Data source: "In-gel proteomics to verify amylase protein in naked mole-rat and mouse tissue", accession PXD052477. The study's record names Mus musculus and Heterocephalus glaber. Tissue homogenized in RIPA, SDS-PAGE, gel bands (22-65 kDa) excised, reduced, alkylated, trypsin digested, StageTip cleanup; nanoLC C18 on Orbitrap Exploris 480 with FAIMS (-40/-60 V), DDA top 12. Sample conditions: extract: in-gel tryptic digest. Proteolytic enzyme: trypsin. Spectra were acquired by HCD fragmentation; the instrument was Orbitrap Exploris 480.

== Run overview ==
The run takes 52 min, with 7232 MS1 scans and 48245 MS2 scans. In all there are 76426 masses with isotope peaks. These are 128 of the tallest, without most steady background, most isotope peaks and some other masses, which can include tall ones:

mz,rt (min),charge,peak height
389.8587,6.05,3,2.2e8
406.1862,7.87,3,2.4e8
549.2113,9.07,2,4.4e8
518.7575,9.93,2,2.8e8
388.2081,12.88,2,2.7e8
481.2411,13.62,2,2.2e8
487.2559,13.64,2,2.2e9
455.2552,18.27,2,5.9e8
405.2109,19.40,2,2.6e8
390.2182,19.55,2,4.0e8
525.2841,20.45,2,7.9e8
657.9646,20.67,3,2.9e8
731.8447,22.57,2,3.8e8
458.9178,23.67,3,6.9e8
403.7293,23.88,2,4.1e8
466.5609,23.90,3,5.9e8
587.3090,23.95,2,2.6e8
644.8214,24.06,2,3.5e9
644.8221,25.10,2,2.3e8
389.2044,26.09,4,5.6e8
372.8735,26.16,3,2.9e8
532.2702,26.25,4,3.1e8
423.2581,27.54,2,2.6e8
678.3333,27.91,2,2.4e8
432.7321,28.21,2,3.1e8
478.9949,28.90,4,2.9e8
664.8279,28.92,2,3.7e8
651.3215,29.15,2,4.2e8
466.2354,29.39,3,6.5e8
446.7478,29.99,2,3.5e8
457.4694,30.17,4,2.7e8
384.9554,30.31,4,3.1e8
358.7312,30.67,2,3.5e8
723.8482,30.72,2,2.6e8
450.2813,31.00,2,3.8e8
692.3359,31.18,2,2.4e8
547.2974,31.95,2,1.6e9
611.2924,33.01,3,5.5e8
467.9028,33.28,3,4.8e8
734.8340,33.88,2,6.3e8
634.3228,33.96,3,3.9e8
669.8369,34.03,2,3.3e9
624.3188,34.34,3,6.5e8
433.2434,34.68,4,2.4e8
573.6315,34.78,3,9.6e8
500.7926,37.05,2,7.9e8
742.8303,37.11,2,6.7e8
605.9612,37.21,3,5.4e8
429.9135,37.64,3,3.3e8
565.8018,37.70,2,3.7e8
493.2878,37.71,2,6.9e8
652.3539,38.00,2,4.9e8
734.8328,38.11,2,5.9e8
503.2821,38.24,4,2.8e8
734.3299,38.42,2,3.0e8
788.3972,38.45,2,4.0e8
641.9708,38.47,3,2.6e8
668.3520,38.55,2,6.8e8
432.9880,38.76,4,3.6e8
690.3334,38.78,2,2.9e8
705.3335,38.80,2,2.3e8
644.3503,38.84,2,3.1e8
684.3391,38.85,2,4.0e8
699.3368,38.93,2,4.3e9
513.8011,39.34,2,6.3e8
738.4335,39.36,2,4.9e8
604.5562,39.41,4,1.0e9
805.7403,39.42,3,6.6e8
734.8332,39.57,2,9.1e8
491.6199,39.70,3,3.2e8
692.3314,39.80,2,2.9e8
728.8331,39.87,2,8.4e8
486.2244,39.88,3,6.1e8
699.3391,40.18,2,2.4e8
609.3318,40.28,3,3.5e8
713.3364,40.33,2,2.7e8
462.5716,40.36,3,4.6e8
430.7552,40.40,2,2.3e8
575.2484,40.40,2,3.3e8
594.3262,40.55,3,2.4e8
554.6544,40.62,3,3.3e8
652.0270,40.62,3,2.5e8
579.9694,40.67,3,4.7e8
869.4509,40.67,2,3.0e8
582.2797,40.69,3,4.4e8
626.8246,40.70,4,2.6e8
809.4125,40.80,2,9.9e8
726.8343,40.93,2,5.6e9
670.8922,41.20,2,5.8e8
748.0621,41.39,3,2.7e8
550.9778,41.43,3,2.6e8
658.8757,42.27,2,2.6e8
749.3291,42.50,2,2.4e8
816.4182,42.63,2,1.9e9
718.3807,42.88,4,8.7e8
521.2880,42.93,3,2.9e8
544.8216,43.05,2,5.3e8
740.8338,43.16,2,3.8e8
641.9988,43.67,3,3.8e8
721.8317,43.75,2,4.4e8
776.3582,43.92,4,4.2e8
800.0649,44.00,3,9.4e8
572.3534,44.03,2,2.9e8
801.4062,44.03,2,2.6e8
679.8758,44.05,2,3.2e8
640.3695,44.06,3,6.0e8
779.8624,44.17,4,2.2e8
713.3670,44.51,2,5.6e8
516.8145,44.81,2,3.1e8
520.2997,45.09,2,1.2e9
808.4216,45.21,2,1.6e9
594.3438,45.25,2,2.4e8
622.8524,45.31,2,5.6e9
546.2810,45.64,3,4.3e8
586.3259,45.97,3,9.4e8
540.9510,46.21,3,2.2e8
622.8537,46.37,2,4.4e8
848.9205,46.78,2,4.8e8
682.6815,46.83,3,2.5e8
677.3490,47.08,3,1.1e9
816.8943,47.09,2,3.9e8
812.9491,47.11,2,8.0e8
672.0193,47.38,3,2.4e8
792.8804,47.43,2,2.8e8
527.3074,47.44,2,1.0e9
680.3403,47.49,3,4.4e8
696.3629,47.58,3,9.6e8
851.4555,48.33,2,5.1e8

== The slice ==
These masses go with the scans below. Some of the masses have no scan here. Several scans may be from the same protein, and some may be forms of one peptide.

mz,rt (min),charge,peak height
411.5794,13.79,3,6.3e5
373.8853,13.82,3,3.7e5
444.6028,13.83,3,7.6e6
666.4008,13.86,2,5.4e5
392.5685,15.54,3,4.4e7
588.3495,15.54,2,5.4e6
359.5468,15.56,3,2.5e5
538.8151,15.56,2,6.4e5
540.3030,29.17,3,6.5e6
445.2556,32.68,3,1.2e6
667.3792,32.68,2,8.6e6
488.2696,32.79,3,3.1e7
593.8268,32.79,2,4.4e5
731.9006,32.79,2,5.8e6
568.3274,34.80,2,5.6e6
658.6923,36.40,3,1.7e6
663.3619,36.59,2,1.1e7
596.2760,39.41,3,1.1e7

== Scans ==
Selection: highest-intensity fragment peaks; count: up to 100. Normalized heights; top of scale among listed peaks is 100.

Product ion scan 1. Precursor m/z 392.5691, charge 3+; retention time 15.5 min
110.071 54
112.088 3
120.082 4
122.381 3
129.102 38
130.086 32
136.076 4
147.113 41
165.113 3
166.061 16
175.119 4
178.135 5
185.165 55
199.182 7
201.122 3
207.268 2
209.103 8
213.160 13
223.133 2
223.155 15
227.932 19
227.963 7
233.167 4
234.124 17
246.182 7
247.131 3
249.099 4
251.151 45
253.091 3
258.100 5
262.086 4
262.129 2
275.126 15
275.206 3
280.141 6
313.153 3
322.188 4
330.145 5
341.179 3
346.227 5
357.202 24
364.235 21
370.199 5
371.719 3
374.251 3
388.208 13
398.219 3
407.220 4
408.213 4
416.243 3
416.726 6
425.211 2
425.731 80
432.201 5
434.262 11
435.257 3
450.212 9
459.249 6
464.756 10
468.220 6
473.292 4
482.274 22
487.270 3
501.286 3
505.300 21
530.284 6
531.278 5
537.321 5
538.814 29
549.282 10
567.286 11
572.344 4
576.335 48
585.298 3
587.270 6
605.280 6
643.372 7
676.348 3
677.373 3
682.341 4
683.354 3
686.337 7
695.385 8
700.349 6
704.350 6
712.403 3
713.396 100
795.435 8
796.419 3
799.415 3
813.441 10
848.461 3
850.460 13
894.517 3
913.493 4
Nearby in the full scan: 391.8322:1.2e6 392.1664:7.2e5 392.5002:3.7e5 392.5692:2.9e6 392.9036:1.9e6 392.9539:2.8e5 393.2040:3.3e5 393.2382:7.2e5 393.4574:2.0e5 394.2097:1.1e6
Potential peptides:
  VLLHHAASTVK - 99%
Peak annotations:
147.113,y1 +K
246.182,y2 +V
434.262,y4 +ST
505.300,y5 +A
576.335,y6 +A
713.396,y7 +H
357.202,y7++
850.460,y8 +H
425.731,y8++
482.274,y9++ +L
538.814,y10++ +L
213.160,b2 +VL
371.719,b7++
129.102,y1-H2O
130.086,y1-NH3
165.113,y3-H2O++
695.385,y7-H2O
416.726,y8-H2O++
185.165,a2
201.122,int TV
209.103,int HA
223.155,int LH-CO
247.131,int HH-CO
251.151,int LH
275.126,int HH
280.141,int HAA
364.235,int LLH
388.208,int LHH
459.249,int LHHA
110.071,immonium H

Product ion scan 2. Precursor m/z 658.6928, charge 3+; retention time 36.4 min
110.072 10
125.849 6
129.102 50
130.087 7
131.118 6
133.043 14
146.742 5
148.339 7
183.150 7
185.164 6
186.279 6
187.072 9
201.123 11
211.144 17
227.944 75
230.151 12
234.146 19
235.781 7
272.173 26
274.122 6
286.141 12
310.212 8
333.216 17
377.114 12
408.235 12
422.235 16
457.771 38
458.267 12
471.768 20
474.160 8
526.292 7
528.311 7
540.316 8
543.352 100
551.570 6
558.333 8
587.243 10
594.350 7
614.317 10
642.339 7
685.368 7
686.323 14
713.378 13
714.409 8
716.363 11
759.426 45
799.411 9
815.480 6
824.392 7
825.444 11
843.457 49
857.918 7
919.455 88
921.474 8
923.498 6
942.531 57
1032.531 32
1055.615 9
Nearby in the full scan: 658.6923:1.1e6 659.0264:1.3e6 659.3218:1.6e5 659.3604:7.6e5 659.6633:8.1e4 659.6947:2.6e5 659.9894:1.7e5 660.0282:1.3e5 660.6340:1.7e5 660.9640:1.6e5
Potential peptides:
  TKAKEVGEVLC(+57.02)TDPLVSK - 99%
Peak annotations:
234.146,y2 +SK
333.216,y3 +V
543.352,y5 +PL
759.426,y7 +TD
919.455,y8 +C(+57.02)
1032.531,y9 +L
230.151,b2 +TK
558.333,b5 +AKE
714.409,b7 +VG
843.457,b8 +E
422.235,b8++
942.531,b9 +V
471.768,b9++
1055.615,b10 +L
528.311,b10++
716.363,b13++ +C(+57.02)TD
129.102,y1-H2O
130.087,y1-NH3
540.316,b5-H2O
825.444,b8-H2O
183.150,int PL-CO
187.072,int GE
211.144,int PL
274.122,int LC(+57.02)
286.141,int EVG
310.212,int PLV
377.114,int C(+57.02)TD
133.043,immonium C(cam)

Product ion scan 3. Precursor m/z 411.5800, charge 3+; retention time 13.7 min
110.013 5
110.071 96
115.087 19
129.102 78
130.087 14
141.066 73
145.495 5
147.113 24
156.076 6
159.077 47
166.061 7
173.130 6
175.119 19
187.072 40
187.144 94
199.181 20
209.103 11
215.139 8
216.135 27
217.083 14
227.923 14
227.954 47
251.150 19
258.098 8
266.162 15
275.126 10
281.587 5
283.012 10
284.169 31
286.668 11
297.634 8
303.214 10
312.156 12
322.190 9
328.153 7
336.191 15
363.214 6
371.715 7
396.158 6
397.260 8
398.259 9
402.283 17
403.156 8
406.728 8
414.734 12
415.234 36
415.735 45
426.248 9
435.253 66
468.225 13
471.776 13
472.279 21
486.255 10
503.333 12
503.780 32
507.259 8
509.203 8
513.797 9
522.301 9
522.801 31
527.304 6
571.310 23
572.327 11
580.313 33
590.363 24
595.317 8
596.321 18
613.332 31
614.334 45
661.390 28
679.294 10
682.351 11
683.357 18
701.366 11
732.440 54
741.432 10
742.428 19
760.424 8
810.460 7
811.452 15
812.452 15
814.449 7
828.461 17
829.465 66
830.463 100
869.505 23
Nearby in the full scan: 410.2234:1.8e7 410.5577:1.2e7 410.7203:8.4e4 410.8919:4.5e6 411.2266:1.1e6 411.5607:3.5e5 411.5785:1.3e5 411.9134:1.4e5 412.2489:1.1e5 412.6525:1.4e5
Potential peptides:
  LLHHAASTVKR - 99%
Peak annotations:
175.119,y1 +R
303.214,y2 +K
402.283,y3 +V
503.333,y4 +T
590.363,y5 +S
661.390,y6 +A
732.440,y7 +A
869.505,y8 +H
435.253,y8++
503.780,y9++ +H
336.191,y9+++
251.150,b4++
572.327,b5 +A
286.668,b5++
322.190,b6++ +A
426.248,y8-H2O++
199.181,a2
110.071,immonium H

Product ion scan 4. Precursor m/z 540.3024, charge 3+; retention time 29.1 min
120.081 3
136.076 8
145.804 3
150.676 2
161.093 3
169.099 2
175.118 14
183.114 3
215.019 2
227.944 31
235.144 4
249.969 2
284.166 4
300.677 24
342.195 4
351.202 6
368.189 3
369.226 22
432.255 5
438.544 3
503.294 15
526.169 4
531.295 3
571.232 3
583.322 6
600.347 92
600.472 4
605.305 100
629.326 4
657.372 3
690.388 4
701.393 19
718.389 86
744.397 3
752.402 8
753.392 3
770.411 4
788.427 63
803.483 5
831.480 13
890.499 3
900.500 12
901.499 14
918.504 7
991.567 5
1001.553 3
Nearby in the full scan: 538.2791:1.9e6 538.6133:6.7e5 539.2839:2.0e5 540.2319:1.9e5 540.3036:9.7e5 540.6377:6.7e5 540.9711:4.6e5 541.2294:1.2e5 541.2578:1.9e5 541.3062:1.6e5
Potential peptides:
  RIYGDIISTPAKER - 99%
Peak annotations:
175.118,y1 +R
432.255,y3 +KE
503.294,y4 +A
600.347,y5 +P
300.677,y5++
701.393,y6 +T
351.202,y6++
788.427,y7 +S
605.305,b5
718.389,b6 +I
831.480,b7 +I
918.504,b8 +S
583.322,y5-NH3
342.195,y6-H2O++
770.411,y7-H2O
900.500,b8-H2O
803.483,a7
136.076,immonium Y

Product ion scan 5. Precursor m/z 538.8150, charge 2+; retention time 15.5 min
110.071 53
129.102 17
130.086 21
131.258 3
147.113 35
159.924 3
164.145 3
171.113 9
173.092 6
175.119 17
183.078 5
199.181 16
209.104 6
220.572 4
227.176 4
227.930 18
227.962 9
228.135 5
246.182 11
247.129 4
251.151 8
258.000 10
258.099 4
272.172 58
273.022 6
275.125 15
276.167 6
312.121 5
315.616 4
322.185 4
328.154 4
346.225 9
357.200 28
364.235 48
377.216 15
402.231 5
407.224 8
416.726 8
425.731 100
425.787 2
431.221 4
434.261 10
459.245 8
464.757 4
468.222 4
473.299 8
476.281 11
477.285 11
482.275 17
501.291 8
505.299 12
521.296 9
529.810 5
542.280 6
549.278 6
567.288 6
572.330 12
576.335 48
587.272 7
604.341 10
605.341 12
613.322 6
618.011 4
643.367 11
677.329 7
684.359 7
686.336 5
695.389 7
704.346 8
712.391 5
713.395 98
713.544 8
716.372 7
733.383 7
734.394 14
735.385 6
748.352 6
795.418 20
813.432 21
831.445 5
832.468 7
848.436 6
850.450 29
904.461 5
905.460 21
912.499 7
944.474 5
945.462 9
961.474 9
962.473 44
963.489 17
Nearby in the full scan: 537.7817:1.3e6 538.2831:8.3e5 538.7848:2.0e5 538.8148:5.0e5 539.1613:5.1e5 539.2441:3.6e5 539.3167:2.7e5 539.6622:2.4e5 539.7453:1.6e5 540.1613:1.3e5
Against scan 1, the neutral mass is about 99.07 Da lighter. The two peak together, so the shorter may have broken off the longer in the ion source. Shared peaks include that scan's y4, y5, y6, y7, y7++, y8, y8++ and y9++. Shifted by that mass, divided by the ion's charge: that scan's b7++ to 322.185 (b6++ here).
Potential peptides:
  LLHHAASTVK - 99%
Peak annotations:
147.113,y1 +K
246.182,y2 +V
434.261,y4 +ST
505.299,y5 +A
576.335,y6 +A
713.395,y7 +H
357.200,y7++
850.450,y8 +H
425.731,y8++
482.275,y9++ +L
227.176,b2 +LL
364.235,b3 +H
501.291,b4 +H
572.330,b5 +A
643.367,b6 +A
322.185,b6++
831.445,b8 +ST
129.102,y1-H2O
130.086,y1-NH3
695.389,y7-H2O
416.726,y8-H2O++
346.225,b3-H2O
712.391,b7-H2O
813.432,b8-H2O
407.224,b8-H2O++
912.499,b9-H2O
199.181,a2
473.299,a4
529.810,p-H2O++
209.104,int HA
247.129,int HH-CO
251.151,int LH
275.125,int HH
459.245,int LHHA
110.071,immonium H

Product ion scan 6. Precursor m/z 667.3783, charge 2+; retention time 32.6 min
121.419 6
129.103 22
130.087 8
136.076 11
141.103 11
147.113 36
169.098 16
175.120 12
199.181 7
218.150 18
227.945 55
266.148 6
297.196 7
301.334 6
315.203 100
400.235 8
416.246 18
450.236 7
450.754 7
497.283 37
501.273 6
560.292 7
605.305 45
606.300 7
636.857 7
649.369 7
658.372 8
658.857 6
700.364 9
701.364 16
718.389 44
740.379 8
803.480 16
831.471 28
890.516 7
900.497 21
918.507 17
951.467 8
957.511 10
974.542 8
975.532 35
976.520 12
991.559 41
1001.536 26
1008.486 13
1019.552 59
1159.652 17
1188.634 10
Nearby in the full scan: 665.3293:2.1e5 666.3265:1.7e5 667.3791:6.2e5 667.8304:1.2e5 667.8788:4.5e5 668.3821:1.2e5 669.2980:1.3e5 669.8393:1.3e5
Compared with scan 4, the neutral mass is about 285.14 Da lighter. Recurring here: scan 4's b5, b6, b7 and b8. Moved by the same mass: scan 4's y3 to 147.113 (y1 here), y4 to 218.150 (y2 here), y5 to 315.203 (y3 here), y6 to 416.246 (y4 here).
Potential peptides:
  RIYGDIISTPAK - 99%
Peak annotations:
147.113,y1 +K
218.150,y2 +A
315.203,y3 +P
416.246,y4 +T
605.305,b5
718.389,b6 +I
831.471,b7 +I
918.507,b8 +S
1019.552,b9 +T
129.103,y1-H2O
130.087,y1-NH3
701.364,b6-NH3
900.497,b8-H2O
450.754,b8-H2O++
1001.536,b9-H2O
501.273,b9-H2O++
803.480,a7
991.559,a9
658.372,p-H2O++
658.857,p-NH3++
141.103,int PA-CO
169.098,int PA
136.076,immonium Y

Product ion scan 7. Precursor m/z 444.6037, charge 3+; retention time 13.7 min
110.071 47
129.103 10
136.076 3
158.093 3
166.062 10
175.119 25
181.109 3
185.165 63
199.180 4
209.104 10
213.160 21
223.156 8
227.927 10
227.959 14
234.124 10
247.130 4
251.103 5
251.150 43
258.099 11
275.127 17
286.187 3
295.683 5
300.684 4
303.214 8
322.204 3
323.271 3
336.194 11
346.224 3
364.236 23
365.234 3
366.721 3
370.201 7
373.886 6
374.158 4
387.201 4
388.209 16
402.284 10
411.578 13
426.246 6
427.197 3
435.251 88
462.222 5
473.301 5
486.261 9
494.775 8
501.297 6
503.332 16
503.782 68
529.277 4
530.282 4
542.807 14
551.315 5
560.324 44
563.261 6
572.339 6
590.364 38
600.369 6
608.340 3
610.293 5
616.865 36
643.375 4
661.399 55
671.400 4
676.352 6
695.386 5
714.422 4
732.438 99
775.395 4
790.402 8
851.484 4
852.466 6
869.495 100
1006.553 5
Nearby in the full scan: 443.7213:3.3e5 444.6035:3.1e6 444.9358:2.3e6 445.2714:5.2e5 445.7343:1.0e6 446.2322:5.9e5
Relative to scan 3, the neutral mass is about 99.07 Da heavier. Recurring here: that scan's y3, y4, y5, y6, y7, y8, y8++ and y9++. Moved by the same mass, divided by the ion's charge: that scan's b4++ to 300.684 (b5++ here), b5 to 671.400 (b6 here).
Potential peptides:
  VLLHHAASTVKR - 99%
Peak annotations:
175.119,y1 +R
303.214,y2 +K
402.284,y3 +V
503.332,y4 +T
590.364,y5 +S
295.683,y5++
661.399,y6 +A
732.438,y7 +A
366.721,y7++
869.495,y8 +H
435.251,y8++
1006.553,y9 +H
503.782,y9++
560.324,y10++ +L
373.886,y10+++
616.865,y11++ +L
411.578,y11+++
213.160,b2 +VL
600.369,b5 +LHH
300.684,b5++
671.400,b6 +A
158.093,y1-NH3
286.187,y2-NH3
714.422,y7-H2O
851.484,y8-H2O
852.466,y8-NH3
426.246,y8-H2O++
494.775,y9-H2O++
551.315,y10-H2O++
185.165,a2
181.109,int HA-CO
209.104,int HA
223.156,int LH-CO
247.130,int HH-CO
251.150,int LH
275.127,int HH
364.236,int LLH
388.209,int LHH
501.297,int LLHH
110.071,immonium H

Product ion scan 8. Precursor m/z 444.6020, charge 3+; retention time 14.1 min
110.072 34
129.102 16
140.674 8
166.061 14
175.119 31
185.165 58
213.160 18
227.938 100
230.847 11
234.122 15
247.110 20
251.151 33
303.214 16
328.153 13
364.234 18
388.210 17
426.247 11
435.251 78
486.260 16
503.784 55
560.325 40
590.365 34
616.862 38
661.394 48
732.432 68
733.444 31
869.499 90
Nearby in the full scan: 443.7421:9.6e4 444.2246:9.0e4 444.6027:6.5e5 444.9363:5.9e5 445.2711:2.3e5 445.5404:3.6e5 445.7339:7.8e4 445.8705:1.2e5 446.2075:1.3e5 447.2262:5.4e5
Same precursor as scan 7 and at about the same time. The peaks in common include scan 7's y5, y6, y7, y8, y8++, y9++, y10++ and y11++.
Potential peptides:
  VLLHHAASTVKR - 99%
Peak annotations:
175.119,y1 +R
303.214,y2 +K
590.365,y5 +STV
661.394,y6 +A
732.432,y7 +A
869.499,y8 +H
435.251,y8++
503.784,y9++ +H
560.325,y10++ +L
616.862,y11++ +L
213.160,b2 +VL
426.247,y8-H2O++
185.165,a2
251.151,int LH
364.234,int LLH
388.210,int LHH
110.072,immonium H

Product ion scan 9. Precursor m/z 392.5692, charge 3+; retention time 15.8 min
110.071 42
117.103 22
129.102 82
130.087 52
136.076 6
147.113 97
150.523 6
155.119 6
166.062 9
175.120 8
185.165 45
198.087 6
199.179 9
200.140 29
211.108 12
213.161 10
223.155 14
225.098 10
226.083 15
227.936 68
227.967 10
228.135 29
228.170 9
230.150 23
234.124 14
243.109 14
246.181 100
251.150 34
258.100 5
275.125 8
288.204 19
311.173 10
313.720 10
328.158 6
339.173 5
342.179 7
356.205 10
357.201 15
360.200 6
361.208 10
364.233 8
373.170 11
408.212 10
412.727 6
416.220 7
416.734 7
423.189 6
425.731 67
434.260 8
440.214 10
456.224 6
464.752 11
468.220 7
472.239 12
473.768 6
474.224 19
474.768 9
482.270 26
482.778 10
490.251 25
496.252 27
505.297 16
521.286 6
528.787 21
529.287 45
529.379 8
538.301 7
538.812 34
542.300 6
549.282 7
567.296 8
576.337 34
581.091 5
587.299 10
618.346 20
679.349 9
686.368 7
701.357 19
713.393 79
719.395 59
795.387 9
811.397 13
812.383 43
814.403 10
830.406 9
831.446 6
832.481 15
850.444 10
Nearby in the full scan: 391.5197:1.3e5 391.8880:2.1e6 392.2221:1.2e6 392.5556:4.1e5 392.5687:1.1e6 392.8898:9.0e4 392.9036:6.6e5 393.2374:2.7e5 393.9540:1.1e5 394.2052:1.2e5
The same precursor as scan 1 and at about the same time. Shared peaks include scan 1's y5, y6, y7, y7++, y8, y8++, y9++ and y10++.
Potential peptides:
  VLLHHAASTVK - 99%
Peak annotations:
147.113,y1 +K
246.181,y2 +V
434.260,y4 +ST
505.297,y5 +A
576.337,y6 +A
713.393,y7 +H
357.201,y7++
850.444,y8 +H
425.731,y8++
482.270,y9++ +L
538.812,y10++ +L
213.161,b2 +VL
129.102,y1-H2O
130.087,y1-NH3
228.170,y2-H2O
185.165,a2
364.233,int LLH
110.071,immonium H

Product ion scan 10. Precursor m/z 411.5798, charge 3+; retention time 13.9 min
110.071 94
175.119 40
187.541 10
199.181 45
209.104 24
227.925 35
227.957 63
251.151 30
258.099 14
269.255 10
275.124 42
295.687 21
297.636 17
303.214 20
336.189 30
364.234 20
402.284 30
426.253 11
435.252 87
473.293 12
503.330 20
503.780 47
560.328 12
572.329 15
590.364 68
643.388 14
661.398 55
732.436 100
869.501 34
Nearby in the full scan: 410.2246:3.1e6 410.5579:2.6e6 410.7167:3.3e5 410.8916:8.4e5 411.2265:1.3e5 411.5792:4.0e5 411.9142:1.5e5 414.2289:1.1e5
The same precursor as scan 3 and at about the same time. The peaks in common include that scan's y4, y5, y6, y7, y8, y8++, y9++ and y9+++.
Potential peptides:
  LLHHAASTVKR - 99%
Peak annotations:
175.119,y1 +R
303.214,y2 +K
402.284,y3 +V
503.330,y4 +T
590.364,y5 +S
295.687,y5++
661.398,y6 +A
732.436,y7 +A
869.501,y8 +H
435.252,y8++
503.780,y9++ +H
336.189,y9+++
560.328,y10++ +L
364.234,b3 +LLH
251.151,b4++ +H
572.329,b5 +A
643.388,y6-H2O
426.253,y8-H2O++
199.181,a2
209.104,int HA
275.124,int HH
110.071,immonium H

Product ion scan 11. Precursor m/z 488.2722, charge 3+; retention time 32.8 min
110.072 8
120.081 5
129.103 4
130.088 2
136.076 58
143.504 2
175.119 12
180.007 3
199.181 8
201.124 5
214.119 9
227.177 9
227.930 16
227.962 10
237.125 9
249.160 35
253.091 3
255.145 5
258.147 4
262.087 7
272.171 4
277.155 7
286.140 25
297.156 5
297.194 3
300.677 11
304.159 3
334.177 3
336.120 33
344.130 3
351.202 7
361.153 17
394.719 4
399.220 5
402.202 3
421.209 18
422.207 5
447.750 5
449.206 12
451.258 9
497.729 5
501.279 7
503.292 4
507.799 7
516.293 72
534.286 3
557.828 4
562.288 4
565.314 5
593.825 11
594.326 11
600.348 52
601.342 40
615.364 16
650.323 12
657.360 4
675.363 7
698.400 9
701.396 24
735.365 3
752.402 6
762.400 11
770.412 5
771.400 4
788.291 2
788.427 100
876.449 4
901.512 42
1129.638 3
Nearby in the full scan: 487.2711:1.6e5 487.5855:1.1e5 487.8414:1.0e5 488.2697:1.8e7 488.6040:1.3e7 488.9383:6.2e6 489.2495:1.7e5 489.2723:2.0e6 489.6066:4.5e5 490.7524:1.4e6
Relative to scan 4, the neutral mass is about 156.09 Da lighter. Recurring here: scan 4's y1, y4, y5, y5++, y6, y6++ and y7. Shifted by that mass: scan 4's b5 to 449.206 (b4 here), b6 to 562.288 (b5 here), b8 to 762.400 (b7 here).
Potential peptides:
  IYGDIISTPAKER - 90%
Peak annotations:
175.119,y1 +R
304.159,y2 +E
503.292,y4 +AK
600.348,y5 +P
300.677,y5++
701.396,y6 +T
351.202,y6++
788.427,y7 +S
394.719,y7++
901.512,y8 +I
451.258,y8++
507.799,y9++ +I
1129.638,y10 +D
565.314,y10++
593.825,y11++ +G
277.155,b2 +IY
334.177,b3 +G
449.206,b4 +D
562.288,b5 +I
675.363,b6 +I
762.400,b7 +S
770.412,y7-H2O
771.400,y7-NH3
657.360,b6-H2O
249.160,a2
421.209,a4
199.181,int II-CO
201.124,int IS
227.177,int II
258.147,int KE
286.140,int GDI
297.194,int PAK
336.120,int YGD
136.076,immonium Y
594.326,y11++ 13C

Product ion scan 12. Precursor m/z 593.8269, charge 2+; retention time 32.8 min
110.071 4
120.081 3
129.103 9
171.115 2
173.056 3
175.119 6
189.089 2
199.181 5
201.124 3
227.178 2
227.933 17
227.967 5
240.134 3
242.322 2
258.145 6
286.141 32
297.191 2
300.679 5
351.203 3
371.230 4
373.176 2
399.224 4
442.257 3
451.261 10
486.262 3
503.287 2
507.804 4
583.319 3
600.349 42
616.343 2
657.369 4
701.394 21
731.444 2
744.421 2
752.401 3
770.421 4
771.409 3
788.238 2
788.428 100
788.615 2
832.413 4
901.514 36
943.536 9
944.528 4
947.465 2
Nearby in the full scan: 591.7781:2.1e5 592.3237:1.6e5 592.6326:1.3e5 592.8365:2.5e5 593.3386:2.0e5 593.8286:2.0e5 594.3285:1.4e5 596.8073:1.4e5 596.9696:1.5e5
Against scan 11, this peptide measures about 276.16 Da lighter. The two peak together, so the shorter may have broken off the longer in the ion source. The peaks in common include that scan's y5, y5++, y6, y6++, y7, y8, y8++ and y9++. Shifted by that mass: that scan's b4 to 173.056 (b2 here), b5 to 286.141 (b3 here).
Potential peptides:
  GDIISTPAKER - 99%
Peak annotations:
175.119,y1 +R
600.349,y5
300.679,y5++
701.394,y6 +T
351.203,y6++
788.428,y7 +S
901.514,y8 +I
451.261,y8++
507.804,y9++ +I
173.056,b2 +GD
286.141,b3 +I
399.224,b4 +I
486.262,b5 +S
583.319,y5-NH3
770.421,y7-H2O
771.409,y7-NH3
442.257,y8-H2O++
258.145,a3
371.230,a4
189.089,int ST
199.181,int II-CO
201.124,int IS
227.178,int II
297.191,int PAK

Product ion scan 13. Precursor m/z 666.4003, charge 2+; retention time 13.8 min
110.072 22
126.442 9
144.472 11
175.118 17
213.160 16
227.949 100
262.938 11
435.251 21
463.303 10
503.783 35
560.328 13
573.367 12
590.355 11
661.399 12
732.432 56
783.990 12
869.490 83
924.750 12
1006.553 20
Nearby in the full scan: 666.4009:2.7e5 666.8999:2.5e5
Same neutral mass as scan 8, in a different charge state and at about the same time. Recurring here: scan 8's y1, y5, y6, y7, y8, y8++, y9++ and y10++.
Potential peptides:
  VLLHHAASTVKR - 99%
Peak annotations:
175.118,y1 +R
590.355,y5
661.399,y6 +A
732.432,y7 +A
869.490,y8 +H
435.251,y8++
1006.553,y9 +H
503.783,y9++
560.328,y10++ +L
213.160,b2 +VL
463.303,b4 +LH
110.072,immonium H

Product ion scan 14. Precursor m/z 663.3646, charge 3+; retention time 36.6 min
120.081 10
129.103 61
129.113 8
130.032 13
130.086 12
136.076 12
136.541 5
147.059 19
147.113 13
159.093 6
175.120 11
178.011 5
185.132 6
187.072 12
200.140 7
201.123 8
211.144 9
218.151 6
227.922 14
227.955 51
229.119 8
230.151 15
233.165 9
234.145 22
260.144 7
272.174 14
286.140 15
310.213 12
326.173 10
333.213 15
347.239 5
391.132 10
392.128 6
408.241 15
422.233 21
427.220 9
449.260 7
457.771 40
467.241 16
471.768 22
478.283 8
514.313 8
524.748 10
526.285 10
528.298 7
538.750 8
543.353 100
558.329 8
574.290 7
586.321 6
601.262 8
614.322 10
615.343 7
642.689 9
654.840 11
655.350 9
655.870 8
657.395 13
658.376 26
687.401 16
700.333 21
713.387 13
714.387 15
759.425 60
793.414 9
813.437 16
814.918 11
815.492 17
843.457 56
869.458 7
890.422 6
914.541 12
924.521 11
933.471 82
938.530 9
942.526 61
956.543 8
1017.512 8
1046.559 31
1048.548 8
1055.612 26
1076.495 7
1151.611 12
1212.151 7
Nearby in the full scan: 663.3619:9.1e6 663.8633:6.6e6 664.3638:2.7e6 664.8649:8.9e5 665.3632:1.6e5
Relative to scan 2, the neutral mass is about 14.02 Da heavier. Recurring here: scan 2's b8++, b9, b9++, b10, y2, y3, y5 and y7. Shifted by that mass: that scan's y8 to 933.471, y9 to 1046.559.
Potential peptides:
  TKAKEVGEVLC(+71.04)TDPLVSK - 90%
Peak annotations:
147.113,y1 +K
234.145,y2 +S
333.213,y3 +V
543.353,y5 +PL
658.376,y6 +D
759.425,y7 +T
933.471,y8 +C(+71.04)
467.241,y8++
1046.559,y9 +L
230.151,b2 +TK
558.329,b5 +AKE
657.395,b6 +V
843.457,b8 +GE
422.233,b8++
942.526,b9 +V
471.768,b9++
1055.612,b10 +L
129.103,y1-H2O
130.086,y1-NH3
924.521,b9-H2O
869.458,b16-NH3++
187.072,int GE
200.140,int KA
201.123,int EV-CO
211.144,int PL
229.119,int EV
286.140,int EVG
310.213,int PLV
326.173,int DPL
391.132,int C(+71.04)TD
427.220,int TDPL

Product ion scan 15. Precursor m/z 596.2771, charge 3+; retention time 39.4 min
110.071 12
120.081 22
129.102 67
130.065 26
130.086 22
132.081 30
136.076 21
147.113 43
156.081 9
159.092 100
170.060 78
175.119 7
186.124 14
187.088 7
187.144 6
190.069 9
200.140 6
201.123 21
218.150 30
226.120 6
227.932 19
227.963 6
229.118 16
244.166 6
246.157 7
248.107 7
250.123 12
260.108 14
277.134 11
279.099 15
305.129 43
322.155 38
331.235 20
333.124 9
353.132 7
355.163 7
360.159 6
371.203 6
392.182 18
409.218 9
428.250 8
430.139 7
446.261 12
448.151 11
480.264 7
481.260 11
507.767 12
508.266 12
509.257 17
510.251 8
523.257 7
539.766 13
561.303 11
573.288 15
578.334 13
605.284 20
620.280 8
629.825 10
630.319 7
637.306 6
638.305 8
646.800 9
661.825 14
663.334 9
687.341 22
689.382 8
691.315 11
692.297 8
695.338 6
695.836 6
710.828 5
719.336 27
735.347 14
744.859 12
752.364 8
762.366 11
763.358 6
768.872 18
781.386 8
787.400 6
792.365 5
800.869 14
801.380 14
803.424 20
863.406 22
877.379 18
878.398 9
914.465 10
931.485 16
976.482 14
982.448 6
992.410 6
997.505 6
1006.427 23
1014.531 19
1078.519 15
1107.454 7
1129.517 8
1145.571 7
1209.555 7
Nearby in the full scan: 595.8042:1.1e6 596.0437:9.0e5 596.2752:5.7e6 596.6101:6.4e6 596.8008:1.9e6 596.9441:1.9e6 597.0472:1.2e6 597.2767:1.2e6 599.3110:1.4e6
Potential peptides:
  WYDLMM(+15.99)QNKDDLAK - 98%
Peak annotations:
147.113,y1 +K
218.150,y2 +A
331.235,y3 +L
446.261,y4 +D
689.382,y6 +KD
803.424,y7 +N
931.485,y8 +Q
1078.519,y9 +M(+15.99)
539.766,y9++
1209.555,y10 +M
605.284,y10++
661.825,y11++ +L
719.336,y12++ +D
800.869,y13++ +Y
129.102,y1-H2O
130.086,y1-NH3
200.140,y2-H2O
201.123,y2-NH3
428.250,y4-H2O
914.465,y8-NH3
507.767,y9-CH4SO++
573.288,y10-CH4SO++
629.825,y11-CH4SO++
687.341,y12-CH4SO++
710.828,y12-NH3++
768.872,y13-CH4SO++
792.365,y13-NH3++
322.155,a2
360.159,int DLM
371.203,int QNK
392.182,int YDL
136.076,immonium Y
159.092,immonium W
508.266,y9-CH4SO++ 13C

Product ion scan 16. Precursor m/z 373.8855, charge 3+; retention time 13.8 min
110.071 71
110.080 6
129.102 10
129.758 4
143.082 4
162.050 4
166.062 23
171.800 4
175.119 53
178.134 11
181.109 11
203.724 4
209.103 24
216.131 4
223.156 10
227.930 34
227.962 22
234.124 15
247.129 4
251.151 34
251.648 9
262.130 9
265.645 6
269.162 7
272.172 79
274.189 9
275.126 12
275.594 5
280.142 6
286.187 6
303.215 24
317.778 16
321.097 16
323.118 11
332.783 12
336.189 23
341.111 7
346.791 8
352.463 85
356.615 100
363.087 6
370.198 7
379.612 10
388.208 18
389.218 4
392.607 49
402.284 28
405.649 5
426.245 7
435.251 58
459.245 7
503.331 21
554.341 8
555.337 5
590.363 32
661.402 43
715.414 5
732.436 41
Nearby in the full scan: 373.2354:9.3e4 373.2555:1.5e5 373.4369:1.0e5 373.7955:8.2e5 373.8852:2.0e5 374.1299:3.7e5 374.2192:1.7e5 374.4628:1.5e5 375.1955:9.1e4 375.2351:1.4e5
Compared with scan 10, the neutral mass is about 113.08 Da lighter. Shared peaks include that scan's y2, y3, y4, y5, y6, y7, y8++ and y9+++. Moved by the same mass: scan 10's b3 to 251.151 (b2 here), b5 to 459.245 (b4 here).
Potential peptides:
  LHHAASTVKR - 99%
Peak annotations:
175.119,y1 +R
303.215,y2 +K
402.284,y3 +V
503.331,y4 +T
590.363,y5 +S
661.402,y6 +A
732.436,y7 +A
435.251,y8++ +H
336.189,y9+++ +H
251.151,b2 +LH
388.208,b3 +H
459.245,b4 +A
265.645,b5++ +A
286.187,y2-NH3
715.414,y7-NH3
426.245,y8-H2O++
370.198,b3-H2O
223.156,a2
143.082,int AA
181.109,int HA-CO
209.103,int HA
247.129,int HH-CO
275.126,int HH
280.142,int HAA
110.071,immonium H

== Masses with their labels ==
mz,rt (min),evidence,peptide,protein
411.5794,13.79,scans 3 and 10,LLHHAASTVKR,Aldh5a1
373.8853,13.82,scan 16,LHHAASTVKR,Aldh5a1
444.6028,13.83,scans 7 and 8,VLLHHAASTVKR,Aldh5a1
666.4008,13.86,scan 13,VLLHHAASTVKR,Aldh5a1
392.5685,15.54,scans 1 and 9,VLLHHAASTVK,Aldh5a1
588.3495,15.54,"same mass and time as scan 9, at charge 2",VLLHHAASTVK,Aldh5a1
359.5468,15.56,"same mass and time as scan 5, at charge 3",LLHHAASTVK,Aldh5a1
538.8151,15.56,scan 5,LLHHAASTVK,Aldh5a1
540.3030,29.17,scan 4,RIYGDIISTPAKER,Aldh5a1
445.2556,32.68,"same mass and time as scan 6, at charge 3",RIYGDIISTPAK,Aldh5a1
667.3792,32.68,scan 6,RIYGDIISTPAK,Aldh5a1
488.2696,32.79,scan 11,IYGDIISTPAKER,Aldh5a1
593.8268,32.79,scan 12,GDIISTPAKER,Aldh5a1
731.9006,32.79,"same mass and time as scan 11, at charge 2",IYGDIISTPAKER,Aldh5a1
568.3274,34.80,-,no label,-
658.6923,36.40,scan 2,TKAKEVGEVLC(+57.02)TDPLVSK,Aldh5a1
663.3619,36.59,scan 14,TKAKEVGEVLC(+71.04)TDPLVSK,Aldh5a1
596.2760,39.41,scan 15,WYDLMM(+15.99)QNKDDLAK,Aldh5a1

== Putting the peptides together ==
- Scans 1, 2, 3, 4, 5, 6, 7, 8, 9, 10, 11, 12, 13, 14, 15 and 16: 11 peptides of Succinate-semialdehyde dehydrogenase (Aldh5a1, A0AAX6PBK3, Heterocephalus glaber). These scans cover residues 106-119, 152-165, 241-258 and 270-281 of its 514 residues.